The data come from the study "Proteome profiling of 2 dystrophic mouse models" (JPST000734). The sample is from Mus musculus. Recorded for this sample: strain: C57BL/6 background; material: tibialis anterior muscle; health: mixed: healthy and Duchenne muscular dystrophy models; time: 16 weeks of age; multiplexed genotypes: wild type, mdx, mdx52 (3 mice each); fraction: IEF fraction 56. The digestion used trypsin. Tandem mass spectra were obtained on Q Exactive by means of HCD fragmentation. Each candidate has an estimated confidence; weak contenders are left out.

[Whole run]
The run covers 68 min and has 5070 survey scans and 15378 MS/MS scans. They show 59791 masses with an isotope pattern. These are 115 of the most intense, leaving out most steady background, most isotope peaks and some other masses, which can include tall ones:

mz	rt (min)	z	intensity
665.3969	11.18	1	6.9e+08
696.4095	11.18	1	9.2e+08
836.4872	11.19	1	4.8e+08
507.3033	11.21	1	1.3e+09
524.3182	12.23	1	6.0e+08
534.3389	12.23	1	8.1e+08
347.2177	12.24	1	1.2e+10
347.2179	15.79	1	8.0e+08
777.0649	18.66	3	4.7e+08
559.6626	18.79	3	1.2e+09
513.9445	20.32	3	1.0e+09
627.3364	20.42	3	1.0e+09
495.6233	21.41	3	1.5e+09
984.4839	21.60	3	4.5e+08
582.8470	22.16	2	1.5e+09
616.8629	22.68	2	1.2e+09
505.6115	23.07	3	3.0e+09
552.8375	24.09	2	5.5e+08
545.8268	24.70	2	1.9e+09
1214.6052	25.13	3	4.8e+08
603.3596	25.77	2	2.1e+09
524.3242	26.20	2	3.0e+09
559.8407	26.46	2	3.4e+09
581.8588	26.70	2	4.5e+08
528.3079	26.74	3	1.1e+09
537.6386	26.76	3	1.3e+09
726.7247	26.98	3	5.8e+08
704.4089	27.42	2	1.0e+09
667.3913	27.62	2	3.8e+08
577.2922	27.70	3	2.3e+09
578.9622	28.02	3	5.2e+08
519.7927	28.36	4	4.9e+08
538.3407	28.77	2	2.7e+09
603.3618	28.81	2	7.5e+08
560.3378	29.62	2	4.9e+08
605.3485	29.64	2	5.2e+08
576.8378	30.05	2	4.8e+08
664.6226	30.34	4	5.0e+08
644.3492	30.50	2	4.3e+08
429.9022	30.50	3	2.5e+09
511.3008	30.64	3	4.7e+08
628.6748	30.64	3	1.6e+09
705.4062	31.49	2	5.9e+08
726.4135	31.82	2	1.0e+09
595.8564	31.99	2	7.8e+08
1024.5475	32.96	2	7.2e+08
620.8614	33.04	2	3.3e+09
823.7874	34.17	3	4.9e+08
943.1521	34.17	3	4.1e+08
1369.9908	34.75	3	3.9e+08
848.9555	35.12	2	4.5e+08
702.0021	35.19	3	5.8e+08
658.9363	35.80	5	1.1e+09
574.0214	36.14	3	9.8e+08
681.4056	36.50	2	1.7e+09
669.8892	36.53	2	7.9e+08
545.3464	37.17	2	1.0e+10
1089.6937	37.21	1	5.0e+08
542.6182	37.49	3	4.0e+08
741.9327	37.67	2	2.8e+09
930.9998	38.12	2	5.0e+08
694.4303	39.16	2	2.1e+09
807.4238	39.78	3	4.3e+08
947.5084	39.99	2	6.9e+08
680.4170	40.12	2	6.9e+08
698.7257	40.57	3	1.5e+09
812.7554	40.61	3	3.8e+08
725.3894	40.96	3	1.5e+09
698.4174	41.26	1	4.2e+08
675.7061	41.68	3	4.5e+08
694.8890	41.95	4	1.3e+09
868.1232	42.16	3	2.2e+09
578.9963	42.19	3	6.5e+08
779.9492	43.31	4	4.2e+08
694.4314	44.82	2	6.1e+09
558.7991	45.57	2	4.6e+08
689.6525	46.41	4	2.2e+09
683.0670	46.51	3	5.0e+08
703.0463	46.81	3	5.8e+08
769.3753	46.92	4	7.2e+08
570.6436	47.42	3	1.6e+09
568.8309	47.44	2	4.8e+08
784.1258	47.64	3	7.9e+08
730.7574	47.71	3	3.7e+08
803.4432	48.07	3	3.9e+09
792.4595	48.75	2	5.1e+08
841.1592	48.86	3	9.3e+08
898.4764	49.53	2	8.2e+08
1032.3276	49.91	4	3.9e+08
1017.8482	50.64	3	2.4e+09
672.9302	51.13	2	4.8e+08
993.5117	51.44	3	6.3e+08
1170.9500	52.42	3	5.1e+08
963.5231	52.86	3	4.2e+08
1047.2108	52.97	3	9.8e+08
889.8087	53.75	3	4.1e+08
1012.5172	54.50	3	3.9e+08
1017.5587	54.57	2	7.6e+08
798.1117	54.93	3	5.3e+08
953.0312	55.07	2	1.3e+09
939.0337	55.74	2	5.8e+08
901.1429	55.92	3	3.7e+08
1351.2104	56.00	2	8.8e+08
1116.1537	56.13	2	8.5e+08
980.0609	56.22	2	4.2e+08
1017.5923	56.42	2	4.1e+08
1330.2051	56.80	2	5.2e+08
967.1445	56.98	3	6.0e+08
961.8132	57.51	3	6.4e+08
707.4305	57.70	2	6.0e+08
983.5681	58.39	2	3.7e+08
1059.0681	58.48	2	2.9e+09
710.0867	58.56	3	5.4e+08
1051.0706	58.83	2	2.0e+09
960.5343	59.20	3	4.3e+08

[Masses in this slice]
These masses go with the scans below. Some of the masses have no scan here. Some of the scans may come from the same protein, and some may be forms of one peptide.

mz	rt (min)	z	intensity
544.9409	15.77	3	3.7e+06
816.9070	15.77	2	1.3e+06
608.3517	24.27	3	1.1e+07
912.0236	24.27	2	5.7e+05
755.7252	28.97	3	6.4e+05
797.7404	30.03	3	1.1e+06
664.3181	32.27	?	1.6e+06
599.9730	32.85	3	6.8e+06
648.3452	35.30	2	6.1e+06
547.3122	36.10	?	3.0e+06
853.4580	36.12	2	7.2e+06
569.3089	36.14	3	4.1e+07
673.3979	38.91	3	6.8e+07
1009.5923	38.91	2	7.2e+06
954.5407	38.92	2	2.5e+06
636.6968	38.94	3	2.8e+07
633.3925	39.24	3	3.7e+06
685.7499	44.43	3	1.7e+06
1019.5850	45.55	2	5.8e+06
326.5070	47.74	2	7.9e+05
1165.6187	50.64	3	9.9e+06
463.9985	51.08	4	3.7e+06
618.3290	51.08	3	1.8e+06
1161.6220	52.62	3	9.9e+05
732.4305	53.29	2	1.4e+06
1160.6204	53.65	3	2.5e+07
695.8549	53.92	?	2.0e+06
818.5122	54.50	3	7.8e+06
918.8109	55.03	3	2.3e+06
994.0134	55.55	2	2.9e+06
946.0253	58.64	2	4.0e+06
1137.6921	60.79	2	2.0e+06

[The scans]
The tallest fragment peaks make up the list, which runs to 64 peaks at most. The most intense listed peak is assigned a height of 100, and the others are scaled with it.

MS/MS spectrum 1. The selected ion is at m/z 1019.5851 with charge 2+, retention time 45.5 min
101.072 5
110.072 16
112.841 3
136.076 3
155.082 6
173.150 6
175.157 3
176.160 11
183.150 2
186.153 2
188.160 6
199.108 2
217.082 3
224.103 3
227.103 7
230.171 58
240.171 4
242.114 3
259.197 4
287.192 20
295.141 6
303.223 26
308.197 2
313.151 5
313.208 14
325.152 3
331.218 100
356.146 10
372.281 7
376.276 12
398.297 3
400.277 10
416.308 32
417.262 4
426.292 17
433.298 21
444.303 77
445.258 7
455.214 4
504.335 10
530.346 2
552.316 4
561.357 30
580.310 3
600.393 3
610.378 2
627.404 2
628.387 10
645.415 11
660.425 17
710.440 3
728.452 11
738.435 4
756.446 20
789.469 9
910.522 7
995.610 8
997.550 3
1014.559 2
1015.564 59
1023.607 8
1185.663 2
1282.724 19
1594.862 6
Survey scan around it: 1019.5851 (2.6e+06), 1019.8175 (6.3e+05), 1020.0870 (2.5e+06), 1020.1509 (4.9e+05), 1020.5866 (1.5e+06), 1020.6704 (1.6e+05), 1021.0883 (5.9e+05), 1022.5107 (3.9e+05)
Suggested sequence: [+229.1629]-TIPSQPGIPEEVGAGK[+229.1629]
Certainty: 0.99
Peak annotations: 101.072 = imm(Q), 155.082 = int(PG), 199.108 = int(PE-CO), 227.103 = int(PE), 230.171 = cleaved tag, 295.141 = int(PSQ-H2O), 303.223 = a1, 313.151 = int(PSQ), 331.218 = b1, 356.146 = int(PEE), 376.276 = y1, 416.308 = a2, 426.292 = b2-H2O, 433.298 = y2, 444.303 = b2, 455.214 = int(PEEV), 504.335 = y3, 561.357 = y4, 580.310 = int(PSQPGI), 600.393 = a4, 610.378 = b4-H2O, 628.387 = b4, 660.425 = y5, 728.452 = a5, 738.435 = b5-H2O, 756.446 = b5, 789.469 = y6, 910.522 = b7, 995.610 = a8, 997.550 = y8-H2O, 1015.564 = y8, 1023.607 = b8, 1185.663 = y10, 1282.724 = y11, 1594.862 = y14

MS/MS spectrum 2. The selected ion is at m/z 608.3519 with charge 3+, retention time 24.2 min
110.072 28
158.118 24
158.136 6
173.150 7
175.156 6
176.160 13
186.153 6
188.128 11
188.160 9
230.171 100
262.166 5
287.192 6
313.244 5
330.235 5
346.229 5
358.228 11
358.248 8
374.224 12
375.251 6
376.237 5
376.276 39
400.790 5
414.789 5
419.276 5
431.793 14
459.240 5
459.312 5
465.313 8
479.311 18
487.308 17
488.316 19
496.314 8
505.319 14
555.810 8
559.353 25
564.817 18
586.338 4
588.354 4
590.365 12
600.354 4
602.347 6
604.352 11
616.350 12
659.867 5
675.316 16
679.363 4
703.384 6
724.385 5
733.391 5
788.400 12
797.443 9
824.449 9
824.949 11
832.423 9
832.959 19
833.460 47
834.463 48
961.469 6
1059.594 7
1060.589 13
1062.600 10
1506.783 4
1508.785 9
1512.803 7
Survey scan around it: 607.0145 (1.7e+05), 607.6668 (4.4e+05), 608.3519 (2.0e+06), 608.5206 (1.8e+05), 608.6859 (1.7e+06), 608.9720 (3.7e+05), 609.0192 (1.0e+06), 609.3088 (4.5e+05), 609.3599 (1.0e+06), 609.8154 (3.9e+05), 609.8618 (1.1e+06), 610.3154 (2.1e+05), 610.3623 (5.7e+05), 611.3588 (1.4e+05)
Suggested sequence: [+229.1629]-GSIESEEK[+229.1629]EK[+229.1629]
Certainty: 0.99
Peak annotations: 230.171 = cleaved tag, 287.192 = b1, 346.229 = a2, 374.224 = b2, 376.276 = y1, 431.793 = y3++, 459.312 = a3, 487.308 = b3, 496.314 = y4++, 505.319 = y2, 588.354 = a4, 602.347 = precursor-H2O+++, 604.352 = y6++, 616.350 = b4, 659.867 = b8++, 703.384 = b5, 724.385 = b9++, 832.423 = b6, 961.469 = b7

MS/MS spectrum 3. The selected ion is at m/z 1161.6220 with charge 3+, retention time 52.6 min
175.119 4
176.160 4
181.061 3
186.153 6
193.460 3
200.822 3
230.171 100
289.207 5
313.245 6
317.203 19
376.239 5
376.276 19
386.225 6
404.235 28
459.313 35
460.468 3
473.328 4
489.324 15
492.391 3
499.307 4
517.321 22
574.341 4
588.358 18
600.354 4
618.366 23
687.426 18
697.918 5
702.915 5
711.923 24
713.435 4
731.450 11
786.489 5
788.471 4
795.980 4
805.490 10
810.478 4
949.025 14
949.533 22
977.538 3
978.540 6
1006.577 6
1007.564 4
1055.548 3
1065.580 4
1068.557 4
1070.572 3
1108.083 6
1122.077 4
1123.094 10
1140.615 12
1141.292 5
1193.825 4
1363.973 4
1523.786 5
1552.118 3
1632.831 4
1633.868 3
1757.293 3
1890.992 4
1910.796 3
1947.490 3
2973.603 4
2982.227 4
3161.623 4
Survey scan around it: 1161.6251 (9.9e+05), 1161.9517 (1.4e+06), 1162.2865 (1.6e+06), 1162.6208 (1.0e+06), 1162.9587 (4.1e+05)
Suggested sequence: [+229.1629]-SSITLGW[+3.9949]SK[+229.1629]PVYDGGSDVTGYVVEM[+15.9949]K[+229.1629]
Certainty: 0.90
Peak annotations: 230.171 = cleaved tag, 289.207 = a1, 317.203 = b1, 376.239 = a2, 376.276 = y1, 386.225 = b2-H2O, 404.235 = b2, 459.313 = y2-CH4SO, 489.324 = a3, 499.307 = b3-H2O, 517.321 = b3, 588.358 = y3-CH4SO, 600.354 = b4-H2O, 618.366 = b4, 687.426 = y4-CH4SO, 702.915 = b9-H2O++, 711.923 = b9++, 713.435 = b5-H2O, 731.450 = b5, 786.489 = y5-CH4SO, 788.471 = b6, 949.025 = b13++, 949.533 = b13++ iso1, 977.538 = b14++, 978.540 = b7, 1006.577 = y7-CH4SO, 1065.580 = b8, 1070.572 = y7

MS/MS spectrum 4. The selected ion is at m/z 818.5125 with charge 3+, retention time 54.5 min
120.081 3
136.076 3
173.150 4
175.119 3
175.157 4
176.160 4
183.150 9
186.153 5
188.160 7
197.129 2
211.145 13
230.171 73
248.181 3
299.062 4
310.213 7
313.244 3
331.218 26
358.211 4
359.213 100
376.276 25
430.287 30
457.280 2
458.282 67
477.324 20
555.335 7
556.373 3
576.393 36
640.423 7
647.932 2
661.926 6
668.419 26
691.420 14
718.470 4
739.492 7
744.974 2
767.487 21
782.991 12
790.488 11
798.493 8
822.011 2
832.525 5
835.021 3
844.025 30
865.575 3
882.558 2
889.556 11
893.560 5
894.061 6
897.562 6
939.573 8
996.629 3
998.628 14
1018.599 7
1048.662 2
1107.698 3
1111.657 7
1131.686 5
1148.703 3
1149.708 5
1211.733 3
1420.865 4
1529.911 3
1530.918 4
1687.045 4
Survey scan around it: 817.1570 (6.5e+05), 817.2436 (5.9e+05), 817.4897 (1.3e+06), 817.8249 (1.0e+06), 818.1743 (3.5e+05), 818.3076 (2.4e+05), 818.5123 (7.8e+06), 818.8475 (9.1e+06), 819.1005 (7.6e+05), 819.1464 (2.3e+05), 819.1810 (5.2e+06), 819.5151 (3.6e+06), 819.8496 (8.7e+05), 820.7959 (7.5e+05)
Suggested sequence: [+229.1629]-EVPLVPTK[+229.1629]LEVVDVTK[+229.1629]
Certainty: 0.99
Peak annotations: 183.150 = int(PL-CO), 197.129 = int(VP), 211.145 = int(PL), 230.171 = cleaved tag, 310.213 = int(VPL), 331.218 = a1, 359.213 = b1, 376.276 = y1, 430.287 = a2, 458.282 = b2, 477.324 = y2, 555.335 = b3, 576.393 = y3, 640.423 = a4, 661.926 = b8++, 668.419 = b4, 691.420 = y4, 718.470 = b9++, 739.492 = a5, 744.974 = y9++, 767.487 = b5, 782.991 = b10++, 790.488 = y5, 798.493 = int(PTK[+229.1629]LE), 832.525 = b11++, 835.021 = y11-H2O++, 844.025 = y11++, 865.575 = int(PLVPTK[+229.1629]), 889.556 = y6, 893.560 = y12++, 894.061 = y12++ iso1, 897.562 = int(PTK[+229.1629]LEV), 939.573 = b13++, 998.628 = y14++, 1018.599 = y7, 1131.686 = y8, 1687.045 = y11

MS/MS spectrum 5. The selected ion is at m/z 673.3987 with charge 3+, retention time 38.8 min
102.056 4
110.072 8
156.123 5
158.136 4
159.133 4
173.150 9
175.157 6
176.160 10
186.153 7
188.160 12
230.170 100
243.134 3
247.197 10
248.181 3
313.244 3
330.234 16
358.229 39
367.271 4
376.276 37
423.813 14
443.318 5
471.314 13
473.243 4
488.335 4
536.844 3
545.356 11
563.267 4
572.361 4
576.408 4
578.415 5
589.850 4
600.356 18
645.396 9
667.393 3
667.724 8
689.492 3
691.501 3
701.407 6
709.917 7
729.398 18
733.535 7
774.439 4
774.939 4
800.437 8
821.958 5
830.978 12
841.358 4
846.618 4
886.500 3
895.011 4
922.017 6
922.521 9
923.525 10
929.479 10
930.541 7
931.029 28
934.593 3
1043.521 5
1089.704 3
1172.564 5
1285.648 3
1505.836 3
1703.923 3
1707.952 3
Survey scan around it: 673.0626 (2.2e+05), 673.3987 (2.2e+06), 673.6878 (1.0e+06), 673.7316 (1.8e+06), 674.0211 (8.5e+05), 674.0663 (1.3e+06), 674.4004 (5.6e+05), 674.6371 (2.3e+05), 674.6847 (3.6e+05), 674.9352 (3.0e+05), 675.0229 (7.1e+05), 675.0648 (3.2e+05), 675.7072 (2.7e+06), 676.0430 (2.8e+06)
Suggested sequence: [+229.1629]-QLEEAENELK[+229.1629]K[+229.1629]
Certainty: 0.99
Peak annotations: 102.056 = imm(E), 230.170 = cleaved tag, 243.134 = int(LE), 330.234 = a1, 358.229 = b1, 367.271 = y2++, 376.276 = y1, 423.813 = y3++, 443.318 = a2, 471.314 = b2, 488.335 = y4++, 536.844 = y5-NH3++, 545.356 = y5++, 572.361 = a3, 600.356 = b3, 645.396 = y7++, 667.393 = precursor-H2O+++, 667.724 = precursor-NH3+++, 701.407 = y8-NH3++, 709.917 = y8++, 729.398 = b4, 733.535 = y2, 774.439 = y9++, 774.939 = y9++ iso1, 800.437 = b5, 821.958 = b10++, 830.978 = y10++, 846.618 = y3, 929.479 = b6, 1043.521 = b7, 1089.704 = y5, 1172.564 = b8, 1285.648 = b9

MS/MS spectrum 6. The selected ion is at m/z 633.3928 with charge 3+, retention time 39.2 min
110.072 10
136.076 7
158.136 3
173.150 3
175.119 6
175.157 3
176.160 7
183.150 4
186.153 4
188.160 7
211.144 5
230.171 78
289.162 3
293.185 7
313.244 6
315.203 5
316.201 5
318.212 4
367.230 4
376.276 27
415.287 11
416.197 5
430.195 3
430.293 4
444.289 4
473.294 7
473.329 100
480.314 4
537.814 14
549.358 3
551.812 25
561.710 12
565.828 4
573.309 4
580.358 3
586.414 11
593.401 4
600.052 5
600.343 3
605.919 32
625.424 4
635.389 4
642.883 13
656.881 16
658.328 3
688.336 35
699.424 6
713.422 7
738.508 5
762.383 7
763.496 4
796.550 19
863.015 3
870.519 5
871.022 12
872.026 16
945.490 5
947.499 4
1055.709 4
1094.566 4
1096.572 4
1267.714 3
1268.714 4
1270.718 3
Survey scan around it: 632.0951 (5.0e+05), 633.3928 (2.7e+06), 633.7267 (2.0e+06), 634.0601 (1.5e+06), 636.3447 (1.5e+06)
Suggested sequence: [+229.1629]-DK[+100.0160]DGK[+229.1629]PLLPK[+229.1629]
Certainty: 0.85
Peak annotations: 183.150 = int(PL-CO), 211.144 = int(PL), 230.171 = cleaved tag, 376.276 = y1, 415.287 = int(GK[+229.1629]), 473.329 = y2, 551.812 = b5++, 573.309 = b2, 586.414 = y3, 600.343 = b6++, 605.919 = y7++, 625.424 = int(GK[+229.1629]PL), 656.881 = b7++, 688.336 = b3, 713.422 = b8++, 796.550 = y5

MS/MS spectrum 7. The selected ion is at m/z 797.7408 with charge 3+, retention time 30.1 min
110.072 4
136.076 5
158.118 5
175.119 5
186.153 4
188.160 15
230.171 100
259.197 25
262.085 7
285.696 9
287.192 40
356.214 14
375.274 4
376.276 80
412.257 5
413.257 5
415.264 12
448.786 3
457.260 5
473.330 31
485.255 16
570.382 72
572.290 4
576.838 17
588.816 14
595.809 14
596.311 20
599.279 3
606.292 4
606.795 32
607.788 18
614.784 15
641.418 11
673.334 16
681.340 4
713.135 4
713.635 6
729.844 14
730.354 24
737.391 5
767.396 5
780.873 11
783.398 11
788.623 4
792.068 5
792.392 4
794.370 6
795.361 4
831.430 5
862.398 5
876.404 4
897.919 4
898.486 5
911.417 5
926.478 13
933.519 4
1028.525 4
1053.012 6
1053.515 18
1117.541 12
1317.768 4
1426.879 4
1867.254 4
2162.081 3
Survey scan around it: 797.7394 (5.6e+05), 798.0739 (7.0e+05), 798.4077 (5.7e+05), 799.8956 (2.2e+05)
Suggested sequence: [+229.1629]-GS[-18.0106]ESTGPVTC[+57.0215]RDEYAPPK[+229.1629]
Certainty: 0.80
Next best: [+229.1629]-GSE[-18.0106]STGPVTC[+57.0215]RDEYAPPK[+229.1629] - 0.10
Too few site-determining ions to place the modification firmly.
Peak annotations for the first candidate: 136.076 = imm(Y), 230.171 = cleaved tag, 259.197 = a1, 262.085 = int(TC[+57.0215]), 285.696 = y3++, 287.192 = b1, 356.214 = b2, 376.276 = y1, 457.260 = a3, 473.330 = y2, 485.255 = b3, 570.382 = y3, 572.290 = b4, 641.418 = y4, 673.334 = b5, 729.844 = b12++, 730.354 = b6, 792.068 = precursor-NH3+++, 794.370 = b13++, 831.430 = y12++, 898.486 = a8, 911.417 = b15++, 926.478 = b8, 933.519 = y6, 1053.012 = y17++

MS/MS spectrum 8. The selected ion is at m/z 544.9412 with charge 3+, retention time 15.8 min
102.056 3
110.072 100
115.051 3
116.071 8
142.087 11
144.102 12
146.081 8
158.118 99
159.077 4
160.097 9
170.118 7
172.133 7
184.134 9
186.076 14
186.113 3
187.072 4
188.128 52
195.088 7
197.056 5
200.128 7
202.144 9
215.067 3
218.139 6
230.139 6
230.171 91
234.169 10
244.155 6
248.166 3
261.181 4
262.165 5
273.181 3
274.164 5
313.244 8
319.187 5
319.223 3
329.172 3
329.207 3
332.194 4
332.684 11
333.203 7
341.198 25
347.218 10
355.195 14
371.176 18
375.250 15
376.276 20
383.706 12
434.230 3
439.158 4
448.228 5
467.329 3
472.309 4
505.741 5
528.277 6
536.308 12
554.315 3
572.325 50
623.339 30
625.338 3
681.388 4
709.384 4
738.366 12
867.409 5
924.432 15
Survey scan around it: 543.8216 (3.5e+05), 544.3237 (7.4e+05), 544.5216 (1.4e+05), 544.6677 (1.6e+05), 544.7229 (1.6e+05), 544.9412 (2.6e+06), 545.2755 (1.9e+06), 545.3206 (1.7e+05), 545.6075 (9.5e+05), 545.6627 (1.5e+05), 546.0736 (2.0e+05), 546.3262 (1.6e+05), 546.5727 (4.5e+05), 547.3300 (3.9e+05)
Suggested sequence: [+229.1629]-NK[+100.0160]HGEDSC[+57.0215]K[+229.1629]
Certainty: 0.90
Peak annotations: 102.056 = imm(E), 110.072 = imm(H), 230.171 = cleaved tag, 355.195 = b3++, 376.276 = y1, 383.706 = b4++, 439.158 = int(HGED), 448.228 = b5++, 505.741 = b6++, 536.308 = y2, 554.315 = b2-H2O, 572.325 = b2, 623.339 = y3, 681.388 = a3, 709.384 = b3, 738.366 = y4, 867.409 = y5, 924.432 = y6

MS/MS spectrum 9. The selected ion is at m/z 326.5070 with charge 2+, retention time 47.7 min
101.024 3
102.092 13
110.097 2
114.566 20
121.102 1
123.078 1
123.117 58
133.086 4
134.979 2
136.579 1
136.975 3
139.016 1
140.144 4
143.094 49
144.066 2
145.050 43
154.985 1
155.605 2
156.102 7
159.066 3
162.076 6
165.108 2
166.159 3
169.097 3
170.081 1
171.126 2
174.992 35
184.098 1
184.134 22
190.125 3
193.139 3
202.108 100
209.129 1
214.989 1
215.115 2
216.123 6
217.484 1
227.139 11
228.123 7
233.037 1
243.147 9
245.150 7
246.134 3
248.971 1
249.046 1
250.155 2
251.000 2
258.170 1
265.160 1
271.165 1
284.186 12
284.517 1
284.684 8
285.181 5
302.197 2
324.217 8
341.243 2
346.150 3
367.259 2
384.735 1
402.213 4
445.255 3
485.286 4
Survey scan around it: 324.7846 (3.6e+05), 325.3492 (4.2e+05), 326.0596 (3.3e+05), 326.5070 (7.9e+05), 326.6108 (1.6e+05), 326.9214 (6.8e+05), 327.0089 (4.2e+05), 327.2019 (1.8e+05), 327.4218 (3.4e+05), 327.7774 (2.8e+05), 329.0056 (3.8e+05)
Suggested sequence: not identified

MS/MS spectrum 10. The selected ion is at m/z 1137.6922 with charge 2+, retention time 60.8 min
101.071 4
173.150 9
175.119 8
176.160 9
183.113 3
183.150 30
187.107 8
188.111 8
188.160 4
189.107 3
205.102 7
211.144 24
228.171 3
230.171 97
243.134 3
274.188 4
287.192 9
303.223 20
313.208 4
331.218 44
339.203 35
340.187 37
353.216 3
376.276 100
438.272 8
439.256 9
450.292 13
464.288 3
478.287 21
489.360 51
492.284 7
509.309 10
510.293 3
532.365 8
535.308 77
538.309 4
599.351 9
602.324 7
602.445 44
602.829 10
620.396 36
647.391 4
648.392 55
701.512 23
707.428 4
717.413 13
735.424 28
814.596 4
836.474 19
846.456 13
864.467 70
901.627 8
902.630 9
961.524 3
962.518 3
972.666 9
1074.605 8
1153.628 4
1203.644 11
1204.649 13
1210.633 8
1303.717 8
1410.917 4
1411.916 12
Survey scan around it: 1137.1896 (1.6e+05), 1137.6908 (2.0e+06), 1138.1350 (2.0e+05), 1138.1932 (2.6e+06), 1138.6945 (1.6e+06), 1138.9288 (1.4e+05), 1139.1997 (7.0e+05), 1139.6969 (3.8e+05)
Suggested sequence: [+229.1629]-TFGISEPLEVASIVIIK[+229.1629]
Certainty: 0.99
Peak annotations: 183.150 = int(PL-CO), 211.144 = int(PL), 230.171 = cleaved tag, 243.134 = int(LE), 303.223 = a1, 331.218 = b1, 340.187 = int(EPL), 376.276 = y1, 439.256 = int(PLEV), 450.292 = a2, 478.287 = b2, 489.360 = y2, 510.293 = int(PLEVA), 535.308 = b3, 602.445 = y3, 620.396 = a4, 648.392 = b4, 701.512 = y4, 707.428 = a5, 717.413 = b5-H2O, 735.424 = b5, 814.596 = y5, 836.474 = a6, 846.456 = b6-H2O, 864.467 = b6, 901.627 = y6, 902.630 = y6 iso1, 961.524 = b7, 972.666 = y7, 1074.605 = b8, 1203.644 = b9, 1204.649 = b9 iso1, 1410.917 = y11

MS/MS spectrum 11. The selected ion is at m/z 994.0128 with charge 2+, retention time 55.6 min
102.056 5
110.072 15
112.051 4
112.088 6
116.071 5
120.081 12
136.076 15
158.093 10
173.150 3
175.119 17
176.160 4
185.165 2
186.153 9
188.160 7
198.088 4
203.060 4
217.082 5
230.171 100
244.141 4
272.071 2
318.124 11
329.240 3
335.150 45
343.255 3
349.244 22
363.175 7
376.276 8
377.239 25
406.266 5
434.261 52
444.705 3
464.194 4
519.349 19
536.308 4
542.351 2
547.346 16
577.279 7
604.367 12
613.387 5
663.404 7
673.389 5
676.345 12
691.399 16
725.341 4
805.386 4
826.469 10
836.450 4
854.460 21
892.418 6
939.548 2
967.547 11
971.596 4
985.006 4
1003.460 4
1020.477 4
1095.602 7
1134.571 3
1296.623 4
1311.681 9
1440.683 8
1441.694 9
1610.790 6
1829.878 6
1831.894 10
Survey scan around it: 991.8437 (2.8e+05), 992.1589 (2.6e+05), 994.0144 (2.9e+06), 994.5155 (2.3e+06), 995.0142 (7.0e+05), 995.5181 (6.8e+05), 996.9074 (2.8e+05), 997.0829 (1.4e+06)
Suggested sequence: [+229.1629]-FGIGSYLQSEVIEC[+57.0215]R
Certainty: 0.99
Peak annotations: 102.056 = imm(E), 112.088 = imm(R-NH3), 120.081 = imm(F), 136.076 = imm(Y), 158.093 = y1-NH3, 175.119 = y1, 217.082 = int(SE), 230.171 = cleaved tag, 318.124 = y2-NH3, 335.150 = y2, 349.244 = a1, 377.239 = b1, 406.266 = a2, 434.261 = b2, 464.194 = y3, 519.349 = a3, 547.346 = b3, 577.279 = y4, 604.367 = b4, 663.404 = a5, 673.389 = b5-H2O, 676.345 = y5, 691.399 = b5, 805.386 = y6, 826.469 = a6, 836.450 = b6-H2O, 854.460 = b6, 892.418 = y7, 939.548 = a7, 967.547 = b7, 985.006 = precursor-H2O++, 1003.460 = y8-NH3, 1020.477 = y8, 1095.602 = b8, 1296.623 = y10, 1311.681 = b10, 1440.683 = y12, 1441.694 = y12 iso1, 1610.790 = y14

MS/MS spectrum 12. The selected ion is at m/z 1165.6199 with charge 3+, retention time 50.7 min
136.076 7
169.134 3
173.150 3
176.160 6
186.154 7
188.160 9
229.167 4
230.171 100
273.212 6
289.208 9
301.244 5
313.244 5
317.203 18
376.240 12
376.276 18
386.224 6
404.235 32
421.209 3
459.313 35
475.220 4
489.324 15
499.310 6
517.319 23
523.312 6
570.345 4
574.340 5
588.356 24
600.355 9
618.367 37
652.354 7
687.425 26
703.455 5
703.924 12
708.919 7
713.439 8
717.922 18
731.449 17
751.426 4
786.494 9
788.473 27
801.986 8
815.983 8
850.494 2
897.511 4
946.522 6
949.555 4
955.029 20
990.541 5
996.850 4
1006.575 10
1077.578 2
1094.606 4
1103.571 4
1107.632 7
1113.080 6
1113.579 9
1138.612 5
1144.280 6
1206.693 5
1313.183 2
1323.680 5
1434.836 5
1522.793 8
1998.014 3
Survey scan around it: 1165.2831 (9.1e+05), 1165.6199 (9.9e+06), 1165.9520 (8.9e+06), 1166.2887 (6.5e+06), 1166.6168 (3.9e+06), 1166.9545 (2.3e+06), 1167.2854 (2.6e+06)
Against scan 3, the neutral mass is about 11.99 Da heavier. The peaks in common include that scan's b1, b2, b3, b4, b5, b6 and y1. Shifted by that mass, divided by the ion's charge: that scan's b7 to 990.541, b8 to 1077.578, b9++ to 717.922, b13++ to 955.029.
Suggested sequence: [+229.1629]-SSITLGW[+15.9949]SK[+229.1629]PVYDGGSDVTGYVVEM[+15.9949]K[+229.1629]
Certainty: 0.90
Peak annotations: 136.076 = imm(Y), 230.171 = cleaved tag, 289.208 = a1, 317.203 = b1, 376.240 = a2, 376.276 = y1, 386.224 = b2-H2O, 404.235 = b2, 421.209 = int(VTGY), 459.313 = y2-CH4SO, 475.220 = int(PVYD), 489.324 = a3, 499.310 = b3-H2O, 517.319 = b3, 523.312 = y2, 588.356 = y3-CH4SO, 600.355 = b4-H2O, 618.367 = b4, 652.354 = y3, 687.425 = y4-CH4SO, 703.455 = a5, 708.919 = b9-H2O++, 713.439 = b5-H2O, 717.922 = b9++, 731.449 = b5, 751.426 = y4, 786.494 = y5-CH4SO, 788.473 = b6, 815.983 = b11++, 850.494 = y5, 897.511 = b12++, 946.522 = b13-NH3++, 949.555 = y6-CH4SO, 955.029 = b13++, 990.541 = b7, 1006.575 = y7-CH4SO, 1077.578 = b8, 1107.632 = y8-CH4SO, 1113.080 = b17++, 1113.579 = b17++ iso1, 1144.280 = precursor-CH4SO+++, 1206.693 = y9-CH4SO, 1434.836 = b9, 1522.793 = y13-CH4SO

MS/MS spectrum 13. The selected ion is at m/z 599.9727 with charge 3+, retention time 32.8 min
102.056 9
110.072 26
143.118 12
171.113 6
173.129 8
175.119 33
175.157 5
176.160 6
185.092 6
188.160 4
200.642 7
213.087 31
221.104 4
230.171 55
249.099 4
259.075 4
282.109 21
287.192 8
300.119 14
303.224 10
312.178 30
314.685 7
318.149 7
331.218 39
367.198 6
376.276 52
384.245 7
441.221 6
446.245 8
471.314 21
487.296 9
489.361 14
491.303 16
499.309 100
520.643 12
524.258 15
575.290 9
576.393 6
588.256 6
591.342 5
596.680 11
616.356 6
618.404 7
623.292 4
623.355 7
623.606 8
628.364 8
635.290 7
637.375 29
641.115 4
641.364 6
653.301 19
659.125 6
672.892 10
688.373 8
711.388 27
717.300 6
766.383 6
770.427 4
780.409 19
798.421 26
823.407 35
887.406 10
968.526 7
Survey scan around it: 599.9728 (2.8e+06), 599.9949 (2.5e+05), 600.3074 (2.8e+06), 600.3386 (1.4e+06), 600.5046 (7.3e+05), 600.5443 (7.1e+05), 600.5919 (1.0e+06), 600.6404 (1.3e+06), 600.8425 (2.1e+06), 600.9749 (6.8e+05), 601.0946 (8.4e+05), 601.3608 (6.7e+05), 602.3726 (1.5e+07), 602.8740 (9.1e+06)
Suggested sequence: [+229.1629]-TPAPDSLGLEM[+15.9949]EHR
Certainty: 0.99
Peak annotations: 102.056 = imm(E), 110.072 = imm(H), 175.119 = y1, 230.171 = cleaved tag, 282.109 = int(PDS-H2O), 300.119 = int(PDS), 303.224 = a1, 312.178 = y2, 331.218 = b1, 441.221 = y3, 471.314 = a3, 499.309 = b3, 524.258 = y4-CH4SO, 588.256 = y4, 653.301 = y5-CH4SO, 711.388 = b5, 717.300 = y5, 766.383 = y6-CH4SO, 770.427 = a6, 780.409 = b6-H2O, 798.421 = b6, 823.407 = y7-CH4SO, 887.406 = y7, 968.526 = b8

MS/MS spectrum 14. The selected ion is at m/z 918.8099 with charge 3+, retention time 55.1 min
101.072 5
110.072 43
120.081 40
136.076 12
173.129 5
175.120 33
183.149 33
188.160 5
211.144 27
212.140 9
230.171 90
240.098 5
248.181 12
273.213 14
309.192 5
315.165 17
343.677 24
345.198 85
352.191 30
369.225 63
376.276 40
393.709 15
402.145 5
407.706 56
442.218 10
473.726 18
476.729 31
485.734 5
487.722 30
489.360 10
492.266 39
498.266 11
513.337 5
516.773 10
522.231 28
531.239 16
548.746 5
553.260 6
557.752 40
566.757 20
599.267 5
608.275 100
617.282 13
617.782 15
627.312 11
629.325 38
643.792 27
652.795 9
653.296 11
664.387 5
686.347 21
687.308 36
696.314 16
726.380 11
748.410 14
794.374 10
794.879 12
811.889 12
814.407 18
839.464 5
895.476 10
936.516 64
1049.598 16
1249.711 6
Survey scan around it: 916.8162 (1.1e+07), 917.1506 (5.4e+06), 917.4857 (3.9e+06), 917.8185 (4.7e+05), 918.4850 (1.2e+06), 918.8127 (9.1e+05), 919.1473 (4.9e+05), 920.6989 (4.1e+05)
Suggested sequence: [+229.1629]-N[+0.9840]FHGQC[+57.0215]SATASLTVLPLVEEPPR as its M+1 isotope
Certainty: 0.85
Peak annotations: 101.072 = imm(Q), 110.072 = imm(H), 120.081 = imm(F), 175.120 = y1, 183.149 = int(LP-CO), 211.144 = int(LP), 230.171 = cleaved tag, 315.165 = b3++, 343.677 = b4++, 345.198 = b1, 369.225 = y3, 407.706 = b5++, 487.722 = b6++, 492.266 = b2, 498.266 = y4, 522.231 = b7-H2O++, 531.239 = b7++, 557.752 = b8-H2O++, 566.757 = b8++, 608.275 = b9-H2O++, 617.282 = b9++, 617.782 = b9++ iso1, 627.312 = y5, 629.325 = b3, 643.792 = b10-H2O++, 652.795 = b10++, 653.296 = b10++ iso1, 686.347 = b4, 687.308 = b11-H2O++, 696.314 = b11++, 726.380 = y6, 794.374 = b13-H2O++, 794.879 = b13-H2O++ iso1, 814.407 = b5, 839.464 = y7, 936.516 = y8, 1049.598 = y9, 1249.711 = y11

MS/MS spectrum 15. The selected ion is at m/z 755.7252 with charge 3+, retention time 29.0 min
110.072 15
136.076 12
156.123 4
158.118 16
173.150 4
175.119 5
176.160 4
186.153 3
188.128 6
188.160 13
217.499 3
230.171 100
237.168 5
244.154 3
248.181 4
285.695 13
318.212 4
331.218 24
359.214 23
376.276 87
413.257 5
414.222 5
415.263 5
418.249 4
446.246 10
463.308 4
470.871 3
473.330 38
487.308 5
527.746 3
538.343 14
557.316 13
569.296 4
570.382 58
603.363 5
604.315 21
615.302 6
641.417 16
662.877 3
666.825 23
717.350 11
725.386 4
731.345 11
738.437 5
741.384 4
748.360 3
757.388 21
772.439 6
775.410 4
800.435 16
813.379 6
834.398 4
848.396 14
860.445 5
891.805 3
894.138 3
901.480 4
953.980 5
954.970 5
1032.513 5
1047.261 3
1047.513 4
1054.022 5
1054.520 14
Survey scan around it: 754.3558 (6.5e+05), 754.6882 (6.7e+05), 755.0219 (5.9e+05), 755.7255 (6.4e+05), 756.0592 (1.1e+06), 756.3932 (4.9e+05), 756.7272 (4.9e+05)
Suggested sequence: [+229.1629]-ESTGPVTC[+57.0215]RDEYAPPK[+229.1629]
Certainty: 0.99
Peak annotations: 136.076 = imm(Y), 230.171 = cleaved tag, 237.168 = y2++, 285.695 = y3++, 331.218 = a1, 359.214 = b1, 376.276 = y1, 418.249 = a2, 446.246 = b2, 473.330 = y2, 570.382 = y3, 604.315 = b4, 641.417 = y4, 666.825 = b10++, 731.345 = b11++, 772.439 = a6, 800.435 = b6, 848.396 = b13++, 901.480 = b7, 953.980 = y15++

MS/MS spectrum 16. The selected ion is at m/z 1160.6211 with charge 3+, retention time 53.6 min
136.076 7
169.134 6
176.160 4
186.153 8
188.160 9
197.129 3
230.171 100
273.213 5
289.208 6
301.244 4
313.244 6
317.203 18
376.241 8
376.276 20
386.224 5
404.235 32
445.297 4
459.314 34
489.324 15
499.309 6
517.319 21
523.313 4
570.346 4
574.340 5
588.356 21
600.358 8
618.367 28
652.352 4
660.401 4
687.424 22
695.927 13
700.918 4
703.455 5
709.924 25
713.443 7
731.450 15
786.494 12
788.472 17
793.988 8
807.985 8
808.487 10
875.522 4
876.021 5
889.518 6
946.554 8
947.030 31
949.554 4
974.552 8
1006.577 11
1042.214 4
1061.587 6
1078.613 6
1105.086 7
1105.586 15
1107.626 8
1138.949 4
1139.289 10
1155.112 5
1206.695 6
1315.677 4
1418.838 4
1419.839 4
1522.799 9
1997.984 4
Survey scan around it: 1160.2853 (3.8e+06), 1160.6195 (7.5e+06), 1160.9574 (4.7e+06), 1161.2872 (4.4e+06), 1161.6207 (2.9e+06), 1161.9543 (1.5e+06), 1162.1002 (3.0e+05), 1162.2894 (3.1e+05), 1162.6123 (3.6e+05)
Suggested sequence: [+229.1629]-SSITLGWSK[+229.1629]PVYDGGSDVTGYVVEM[+15.9949]K[+229.1629] as its M+1 isotope
Certainty: 0.99
Peak annotations: 136.076 = imm(Y), 169.134 = int(PV-CO), 197.129 = int(PV), 230.171 = cleaved tag, 289.208 = a1, 317.203 = b1, 376.241 = a2, 376.276 = y1, 386.224 = b2-H2O, 404.235 = b2, 445.297 = int(SK[+229.1629]), 459.314 = y2-CH4SO, 489.324 = a3, 499.309 = b3-H2O, 517.319 = b3, 523.313 = y2, 588.356 = y3-CH4SO, 600.358 = b4-H2O, 618.367 = b4, 652.352 = y3, 687.424 = y4-CH4SO, 700.918 = b9-H2O++, 703.455 = a5, 709.924 = b9++, 713.443 = b5-H2O, 731.450 = b5, 786.494 = y5-CH4SO, 788.472 = b6, 807.985 = b11++, 808.487 = b11++ iso1, 889.518 = b12++, 946.554 = a7, 947.030 = b13++, 949.554 = y6-CH4SO, 974.552 = b7, 1006.577 = y7-CH4SO, 1061.587 = b8, 1105.086 = b17++, 1105.586 = b17++ iso1, 1107.626 = y8-CH4SO, 1138.949 = precursor-CH4SO+++, 1139.289 = precursor-CH4SO+++ iso1, 1206.695 = y9-CH4SO, 1418.838 = b9, 1419.839 = b9 iso1, 1522.799 = y13-CH4SO

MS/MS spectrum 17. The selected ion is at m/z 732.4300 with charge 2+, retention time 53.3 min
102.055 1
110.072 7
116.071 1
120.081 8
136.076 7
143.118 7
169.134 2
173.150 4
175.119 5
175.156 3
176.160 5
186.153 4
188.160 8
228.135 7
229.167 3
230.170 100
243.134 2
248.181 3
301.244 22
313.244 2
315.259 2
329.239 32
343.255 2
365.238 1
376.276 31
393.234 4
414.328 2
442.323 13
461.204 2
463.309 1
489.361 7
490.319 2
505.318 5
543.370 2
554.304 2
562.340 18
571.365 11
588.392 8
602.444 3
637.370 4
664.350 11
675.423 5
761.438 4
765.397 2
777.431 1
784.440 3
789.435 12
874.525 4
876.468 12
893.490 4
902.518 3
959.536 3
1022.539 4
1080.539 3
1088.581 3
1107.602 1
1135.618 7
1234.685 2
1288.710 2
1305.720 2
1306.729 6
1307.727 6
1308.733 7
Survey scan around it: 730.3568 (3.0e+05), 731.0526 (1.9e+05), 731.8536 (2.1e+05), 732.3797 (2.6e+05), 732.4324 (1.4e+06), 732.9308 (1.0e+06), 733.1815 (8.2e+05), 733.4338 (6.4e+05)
Suggested sequence: [+229.1629]-LLDW[+31.9898]IEGK[+229.1629]
Certainty: 0.45
Next best: [+229.1629]-LLDW[+31.9898]IGEK[+229.1629] - 0.40
The peaks leave doubt about the order of one residue pair.
Peak annotations for the first candidate: 102.055 = imm(E), 230.170 = cleaved tag, 315.259 = a1, 343.255 = b1, 376.276 = y1, 461.204 = int(W[+31.9898]IE), 543.370 = a3, 562.340 = y3, 571.365 = b3, 675.423 = y4, 761.438 = a4, 789.435 = b4, 874.525 = a5, 876.468 = y5-NH3, 893.490 = y5, 902.518 = b5, 1088.581 = b7

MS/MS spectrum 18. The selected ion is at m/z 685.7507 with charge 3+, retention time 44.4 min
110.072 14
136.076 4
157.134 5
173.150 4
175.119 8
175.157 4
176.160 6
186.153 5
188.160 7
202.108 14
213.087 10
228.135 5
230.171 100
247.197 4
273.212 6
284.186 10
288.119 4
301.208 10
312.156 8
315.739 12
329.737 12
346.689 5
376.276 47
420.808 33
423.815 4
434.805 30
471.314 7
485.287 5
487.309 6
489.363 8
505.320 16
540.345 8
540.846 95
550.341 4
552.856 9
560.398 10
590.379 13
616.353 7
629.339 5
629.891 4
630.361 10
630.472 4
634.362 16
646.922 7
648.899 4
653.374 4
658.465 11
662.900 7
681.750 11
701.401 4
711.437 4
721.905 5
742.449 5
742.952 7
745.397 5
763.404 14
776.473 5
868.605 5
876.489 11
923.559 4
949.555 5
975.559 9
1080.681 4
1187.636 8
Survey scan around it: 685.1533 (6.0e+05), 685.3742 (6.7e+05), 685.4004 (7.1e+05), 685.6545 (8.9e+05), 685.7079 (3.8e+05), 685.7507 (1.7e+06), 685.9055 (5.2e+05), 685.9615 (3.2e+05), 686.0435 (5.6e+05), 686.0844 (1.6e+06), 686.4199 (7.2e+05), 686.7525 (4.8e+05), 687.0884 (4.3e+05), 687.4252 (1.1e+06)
Suggested sequence: [+229.1629]-AK[+229.1629]PLPDVLEEEK[+229.1629]
Certainty: 0.99
Peak annotations: 213.087 = int(PD), 230.171 = cleaved tag, 273.212 = a1, 301.208 = b1, 312.156 = int(PDV), 329.737 = b2++, 376.276 = y1, 434.805 = b4++, 487.309 = y2-H2O, 505.320 = y2, 540.846 = b6++, 590.379 = b7++, 616.353 = y3-H2O, 630.472 = a2, 634.362 = y3, 646.922 = b8++, 658.465 = b2, 711.437 = b9++, 745.397 = y4-H2O, 763.404 = y4, 868.605 = b4, 876.489 = y5, 975.559 = y6, 1080.681 = b6, 1187.636 = y8

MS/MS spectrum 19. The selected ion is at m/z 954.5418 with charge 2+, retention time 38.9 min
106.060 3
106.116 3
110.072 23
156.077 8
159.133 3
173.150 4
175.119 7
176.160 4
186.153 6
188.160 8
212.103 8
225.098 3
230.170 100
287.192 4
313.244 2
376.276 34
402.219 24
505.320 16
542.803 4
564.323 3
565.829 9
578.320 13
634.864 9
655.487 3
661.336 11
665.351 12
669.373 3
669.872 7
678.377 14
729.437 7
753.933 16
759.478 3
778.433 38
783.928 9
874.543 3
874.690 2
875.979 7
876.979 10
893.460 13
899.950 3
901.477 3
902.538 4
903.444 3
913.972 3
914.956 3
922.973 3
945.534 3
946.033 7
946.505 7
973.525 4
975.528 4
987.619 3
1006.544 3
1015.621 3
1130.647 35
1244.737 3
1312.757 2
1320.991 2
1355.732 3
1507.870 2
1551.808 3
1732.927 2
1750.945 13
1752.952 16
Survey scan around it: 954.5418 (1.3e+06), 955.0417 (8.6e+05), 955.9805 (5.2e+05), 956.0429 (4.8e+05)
Suggested sequence: [+229.1629]-GDK[+229.1629]E[+14.0157]LDLC[+57.0215]EK[+229.1629]
Certainty: 0.90
Peak annotations: 230.170 = cleaved tag, 287.192 = b1, 376.276 = y1, 402.219 = b2, 505.320 = y2, 565.829 = b6++, 665.351 = y3, 729.437 = int(DK[+229.1629]E[+14.0157]L), 753.933 = y8++, 759.478 = b3, 778.433 = y4, 874.543 = a4, 893.460 = y5, 902.538 = b4, 945.534 = precursor-H2O++, 946.033 = precursor-NH3++, 987.619 = a5, 1006.544 = y6, 1015.621 = b5, 1130.647 = b6

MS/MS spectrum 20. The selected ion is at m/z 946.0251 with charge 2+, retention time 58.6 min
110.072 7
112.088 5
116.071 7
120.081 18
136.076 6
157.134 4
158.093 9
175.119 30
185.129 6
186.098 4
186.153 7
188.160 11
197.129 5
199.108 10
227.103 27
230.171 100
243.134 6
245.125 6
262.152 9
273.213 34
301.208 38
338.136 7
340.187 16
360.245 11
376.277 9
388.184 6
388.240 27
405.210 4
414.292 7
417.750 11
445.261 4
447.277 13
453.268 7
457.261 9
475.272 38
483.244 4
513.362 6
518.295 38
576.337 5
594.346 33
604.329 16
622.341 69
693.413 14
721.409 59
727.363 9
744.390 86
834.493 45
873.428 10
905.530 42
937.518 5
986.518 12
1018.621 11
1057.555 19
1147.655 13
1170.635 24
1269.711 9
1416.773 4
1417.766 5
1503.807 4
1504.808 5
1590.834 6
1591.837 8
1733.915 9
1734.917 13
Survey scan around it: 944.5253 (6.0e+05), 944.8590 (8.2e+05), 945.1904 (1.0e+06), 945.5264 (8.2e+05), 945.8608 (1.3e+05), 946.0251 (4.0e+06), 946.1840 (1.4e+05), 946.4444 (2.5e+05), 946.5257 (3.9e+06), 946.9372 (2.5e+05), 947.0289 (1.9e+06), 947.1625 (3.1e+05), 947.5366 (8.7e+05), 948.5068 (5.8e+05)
Suggested sequence: [+229.1629]-ASSFVLALEPELE[+14.0157]SR
Certainty: 0.90
Peak annotations: 112.088 = imm(R-NH3), 120.081 = imm(F), 157.134 = int(LA-CO), 158.093 = y1-NH3, 175.119 = y1, 185.129 = int(LA), 199.108 = int(EP-CO), 227.103 = int(EP), 230.171 = cleaved tag, 243.134 = int(LE), 245.125 = y2-NH3, 262.152 = y2, 273.213 = a1, 301.208 = b1, 340.187 = int(LEP), 360.245 = a2, 388.184 = y3-NH3, 388.240 = b2, 405.210 = y3, 447.277 = a3, 457.261 = b3-H2O, 475.272 = b3, 483.244 = int(PELE[+14.0157]), 518.295 = y4, 594.346 = a4, 604.329 = b4-H2O, 622.341 = b4, 693.413 = a5, 721.409 = b5, 727.363 = y6-NH3, 744.390 = y6, 834.493 = b6, 873.428 = y7, 905.530 = b7, 937.518 = precursor-NH3++, 986.518 = y8, 1018.621 = b8, 1057.555 = y9, 1147.655 = b9, 1170.635 = y10, 1269.711 = y11, 1416.773 = y12, 1417.766 = y12 iso1, 1503.807 = y13, 1504.808 = y13 iso1, 1590.834 = y14, 1591.837 = y14 iso1

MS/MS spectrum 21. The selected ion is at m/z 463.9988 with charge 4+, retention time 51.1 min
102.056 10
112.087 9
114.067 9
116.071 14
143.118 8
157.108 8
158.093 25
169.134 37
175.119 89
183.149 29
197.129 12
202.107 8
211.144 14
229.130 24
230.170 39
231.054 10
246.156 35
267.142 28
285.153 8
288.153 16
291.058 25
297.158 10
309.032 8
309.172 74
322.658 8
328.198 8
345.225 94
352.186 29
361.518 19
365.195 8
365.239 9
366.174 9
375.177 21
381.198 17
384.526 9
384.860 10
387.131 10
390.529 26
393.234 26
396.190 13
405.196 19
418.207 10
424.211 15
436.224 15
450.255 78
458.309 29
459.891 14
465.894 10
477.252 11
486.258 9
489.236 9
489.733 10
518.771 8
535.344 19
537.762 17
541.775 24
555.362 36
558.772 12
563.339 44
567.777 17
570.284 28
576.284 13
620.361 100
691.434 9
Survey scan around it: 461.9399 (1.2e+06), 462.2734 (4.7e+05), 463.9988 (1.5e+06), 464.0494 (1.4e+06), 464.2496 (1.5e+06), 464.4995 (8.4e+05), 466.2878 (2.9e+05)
Suggested sequence: [+229.1629]-YGLGVPVESEPIVAR + a calcium ion in place of two protons (+37.947 Da) (site open)
Certainty: 0.90
Peak annotations: 102.056 = imm(E), 112.087 = imm(R-NH3), 157.108 = y1-H2O, 158.093 = y1-NH3, 169.134 = int(VP-CO), 175.119 = y1, 183.149 = int(PI-CO), 197.129 = int(VP), 211.144 = int(PI), 229.130 = y2-NH3, 230.170 = cleaved tag, 246.156 = y2, 328.198 = y3-NH3, 345.225 = y3, 365.239 = a1, 393.234 = b1, 396.190 = y7-H2O++, 405.196 = y7++, 450.255 = b2, 458.309 = y4, 535.344 = a3, 555.362 = y5, 558.772 = y10-H2O++, 563.339 = b3, 567.777 = y10++, 620.361 = b4

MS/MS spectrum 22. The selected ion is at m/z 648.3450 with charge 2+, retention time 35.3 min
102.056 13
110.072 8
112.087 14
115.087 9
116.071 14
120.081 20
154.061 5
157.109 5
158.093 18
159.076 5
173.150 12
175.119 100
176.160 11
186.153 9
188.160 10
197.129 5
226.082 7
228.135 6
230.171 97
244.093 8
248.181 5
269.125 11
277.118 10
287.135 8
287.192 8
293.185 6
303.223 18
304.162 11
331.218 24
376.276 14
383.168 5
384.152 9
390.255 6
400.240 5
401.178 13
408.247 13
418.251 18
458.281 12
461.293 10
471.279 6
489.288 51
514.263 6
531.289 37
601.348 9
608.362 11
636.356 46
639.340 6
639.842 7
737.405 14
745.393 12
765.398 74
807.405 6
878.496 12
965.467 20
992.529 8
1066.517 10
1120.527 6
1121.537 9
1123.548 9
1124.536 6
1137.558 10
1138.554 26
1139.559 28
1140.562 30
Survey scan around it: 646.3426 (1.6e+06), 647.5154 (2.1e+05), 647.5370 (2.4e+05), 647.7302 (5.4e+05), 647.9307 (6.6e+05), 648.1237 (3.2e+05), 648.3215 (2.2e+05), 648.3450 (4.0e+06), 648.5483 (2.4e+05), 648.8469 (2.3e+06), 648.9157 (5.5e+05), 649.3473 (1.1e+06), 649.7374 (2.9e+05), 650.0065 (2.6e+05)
Suggested sequence: [+229.1629]-TSAFELNER
Certainty: 0.99
Peak annotations: 102.056 = imm(E), 112.087 = imm(R-NH3), 120.081 = imm(F), 157.109 = y1-H2O, 158.093 = y1-NH3, 159.076 = int(SA), 175.119 = y1, 226.082 = int(NE-H2O), 228.135 = int(LN), 230.171 = cleaved tag, 244.093 = int(NE), 277.118 = int(FE), 287.135 = y2-NH3, 303.223 = a1, 304.162 = y2, 331.218 = b1, 390.255 = a2, 400.240 = b2-H2O, 401.178 = y3-NH3, 418.251 = b2, 461.293 = a3, 471.279 = b3-H2O, 489.288 = b3, 514.263 = y4-NH3, 531.289 = y4, 608.362 = a4, 636.356 = b4, 639.340 = precursor-H2O++, 639.842 = precursor-H2O++ iso1, 737.405 = a5, 765.398 = b5, 807.405 = y6, 965.467 = y8, 992.529 = b7

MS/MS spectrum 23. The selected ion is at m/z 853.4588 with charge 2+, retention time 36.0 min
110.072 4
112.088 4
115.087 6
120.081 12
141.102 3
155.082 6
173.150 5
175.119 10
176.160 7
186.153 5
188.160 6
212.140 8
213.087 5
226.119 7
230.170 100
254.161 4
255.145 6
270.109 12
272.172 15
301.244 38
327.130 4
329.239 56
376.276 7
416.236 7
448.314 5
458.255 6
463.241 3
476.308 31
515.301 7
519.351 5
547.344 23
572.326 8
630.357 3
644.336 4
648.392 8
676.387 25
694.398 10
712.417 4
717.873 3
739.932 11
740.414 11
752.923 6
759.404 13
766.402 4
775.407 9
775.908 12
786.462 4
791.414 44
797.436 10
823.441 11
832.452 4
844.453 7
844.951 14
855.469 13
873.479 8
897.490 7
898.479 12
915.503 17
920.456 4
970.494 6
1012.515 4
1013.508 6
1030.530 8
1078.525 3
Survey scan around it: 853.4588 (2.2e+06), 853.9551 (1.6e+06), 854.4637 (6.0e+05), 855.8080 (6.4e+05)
Suggested sequence: [+229.1629]-VFAEN[+0.9840]ETGLSRPR
Certainty: 0.99
Peak annotations: 112.088 = imm(R-NH3), 120.081 = imm(F), 175.119 = y1, 230.170 = cleaved tag, 254.161 = y2-H2O, 255.145 = y2-NH3, 272.172 = y2, 301.244 = a1, 329.239 = b1, 448.314 = a2, 458.255 = y8++, 476.308 = b2, 515.301 = y4, 519.351 = a3, 547.344 = b3, 648.392 = a4, 676.387 = b4, 717.873 = b11++, 766.402 = b12++, 786.462 = y7, 791.414 = b5, 844.453 = precursor-H2O++, 844.951 = precursor-NH3++, 897.490 = y8-H2O, 898.479 = y8-NH3, 915.503 = y8, 920.456 = b6, 1012.515 = y9-H2O, 1013.508 = y9-NH3, 1030.530 = y9, 1078.525 = b8

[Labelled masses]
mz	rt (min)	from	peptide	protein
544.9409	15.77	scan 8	[+229.1629]-NK[+100.0160]HGEDSC[+57.0215]K[+229.1629]	Ttn
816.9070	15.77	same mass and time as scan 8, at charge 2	[+229.1629]-NK[+100.0160]HGEDSC[+57.0215]K[+229.1629]	Ttn
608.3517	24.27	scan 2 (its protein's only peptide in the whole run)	[+229.1629]-GSIESEEK[+229.1629]EK[+229.1629]	Ate1 (rests on one peptide)
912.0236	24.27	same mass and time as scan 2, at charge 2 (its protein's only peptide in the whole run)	[+229.1629]-GSIESEEK[+229.1629]EK[+229.1629]	Ate1 (rests on one peptide)
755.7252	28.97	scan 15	[+229.1629]-ESTGPVTC[+57.0215]RDEYAPPK[+229.1629]	Ttn
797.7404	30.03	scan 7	[+229.1629]-GS[-18.0106]ESTGPVTC[+57.0215]RDEYAPPK[+229.1629] (site uncertain)	Ttn
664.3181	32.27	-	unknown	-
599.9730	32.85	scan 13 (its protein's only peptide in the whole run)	[+229.1629]-TPAPDSLGLEM[+15.9949]EHR	Ptar1 (rests on one peptide)
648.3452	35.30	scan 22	[+229.1629]-TSAFELNER	Ttn
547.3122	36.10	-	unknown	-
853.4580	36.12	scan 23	[+229.1629]-VFAEN[+0.9840]ETGLSRPR	Ttn
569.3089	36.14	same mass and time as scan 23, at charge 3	[+229.1629]-VFAEN[+0.9840]ETGLSRPR	Ttn
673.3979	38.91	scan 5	[+229.1629]-QLEEAENELK[+229.1629]K[+229.1629]	a variant or close relative of Lamc1
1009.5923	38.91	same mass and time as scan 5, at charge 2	[+229.1629]-QLEEAENELK[+229.1629]K[+229.1629]	a variant or close relative of Lamc1
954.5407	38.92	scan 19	[+229.1629]-GDK[+229.1629]E[+14.0157]LDLC[+57.0215]EK[+229.1629]	Ttn
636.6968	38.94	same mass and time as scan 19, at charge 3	[+229.1629]-GDK[+229.1629]E[+14.0157]LDLC[+57.0215]EK[+229.1629]	Ttn
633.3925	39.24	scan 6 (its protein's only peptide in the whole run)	[+229.1629]-DK[+100.0160]DGK[+229.1629]PLLPK[+229.1629]	Cast (rests on one peptide)
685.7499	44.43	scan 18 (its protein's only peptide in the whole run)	[+229.1629]-AK[+229.1629]PLPDVLEEEK[+229.1629]	Tmem192 (rests on one peptide)
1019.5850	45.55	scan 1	[+229.1629]-TIPSQPGIPEEVGAGK[+229.1629]	Ttn
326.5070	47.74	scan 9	unknown	-
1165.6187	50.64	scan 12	[+229.1629]-SSITLGW[+15.9949]SK[+229.1629]PVYDGGSDVTGYVVEM[+15.9949]K[+229.1629]	Ttn
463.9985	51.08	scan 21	[+229.1629]-YGLGVPVESEPIVAR and a calcium ion in place of two protons (+37.947 Da), position not fixed by the fragments	Ttn
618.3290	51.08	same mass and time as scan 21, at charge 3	[+229.1629]-YGLGVPVESEPIVAR with a calcium ion in place of two protons (+37.947 Da) (unlocalised)	Ttn
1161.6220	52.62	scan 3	[+229.1629]-SSITLGW[+3.9949]SK[+229.1629]PVYDGGSDVTGYVVEM[+15.9949]K[+229.1629]	Ttn
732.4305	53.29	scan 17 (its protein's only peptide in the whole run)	[+229.1629]-LLDW[+31.9898]IEGK[+229.1629] (only a guess)	Gak, if the peptide is right (rests on one peptide)
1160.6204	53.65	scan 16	[+229.1629]-SSITLGWSK[+229.1629]PVYDGGSDVTGYVVEM[+15.9949]K[+229.1629] as its M+1 isotope	Ttn
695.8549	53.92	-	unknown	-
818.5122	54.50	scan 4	[+229.1629]-EVPLVPTK[+229.1629]LEVVDVTK[+229.1629]	Ttn
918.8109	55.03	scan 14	[+229.1629]-N[+0.9840]FHGQC[+57.0215]SATASLTVLPLVEEPPR as its M+1 isotope	Ttn
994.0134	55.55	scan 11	[+229.1629]-FGIGSYLQSEVIEC[+57.0215]R	Ttn
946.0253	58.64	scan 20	[+229.1629]-ASSFVLALEPELE[+14.0157]SR	Rpn1
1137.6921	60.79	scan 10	[+229.1629]-TFGISEPLEVASIVIIK[+229.1629]	Ttn

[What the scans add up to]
- Scans 1, 3, 4, 7, 8, 10, 11, 12, 14, 15, 16, 19, 21, 22 and 23: 13 peptides of Titin (Ttn, A2ASS6). These scans cover residues 28970-28995, 30817-30834, 30873-30882, 31009-31023, 31027-31042, 31422-31437, 31701-31715, 32294-32306, 32592-32608, 33127-33135, 33557-33565 and 34999-35021 of its 35213 residues.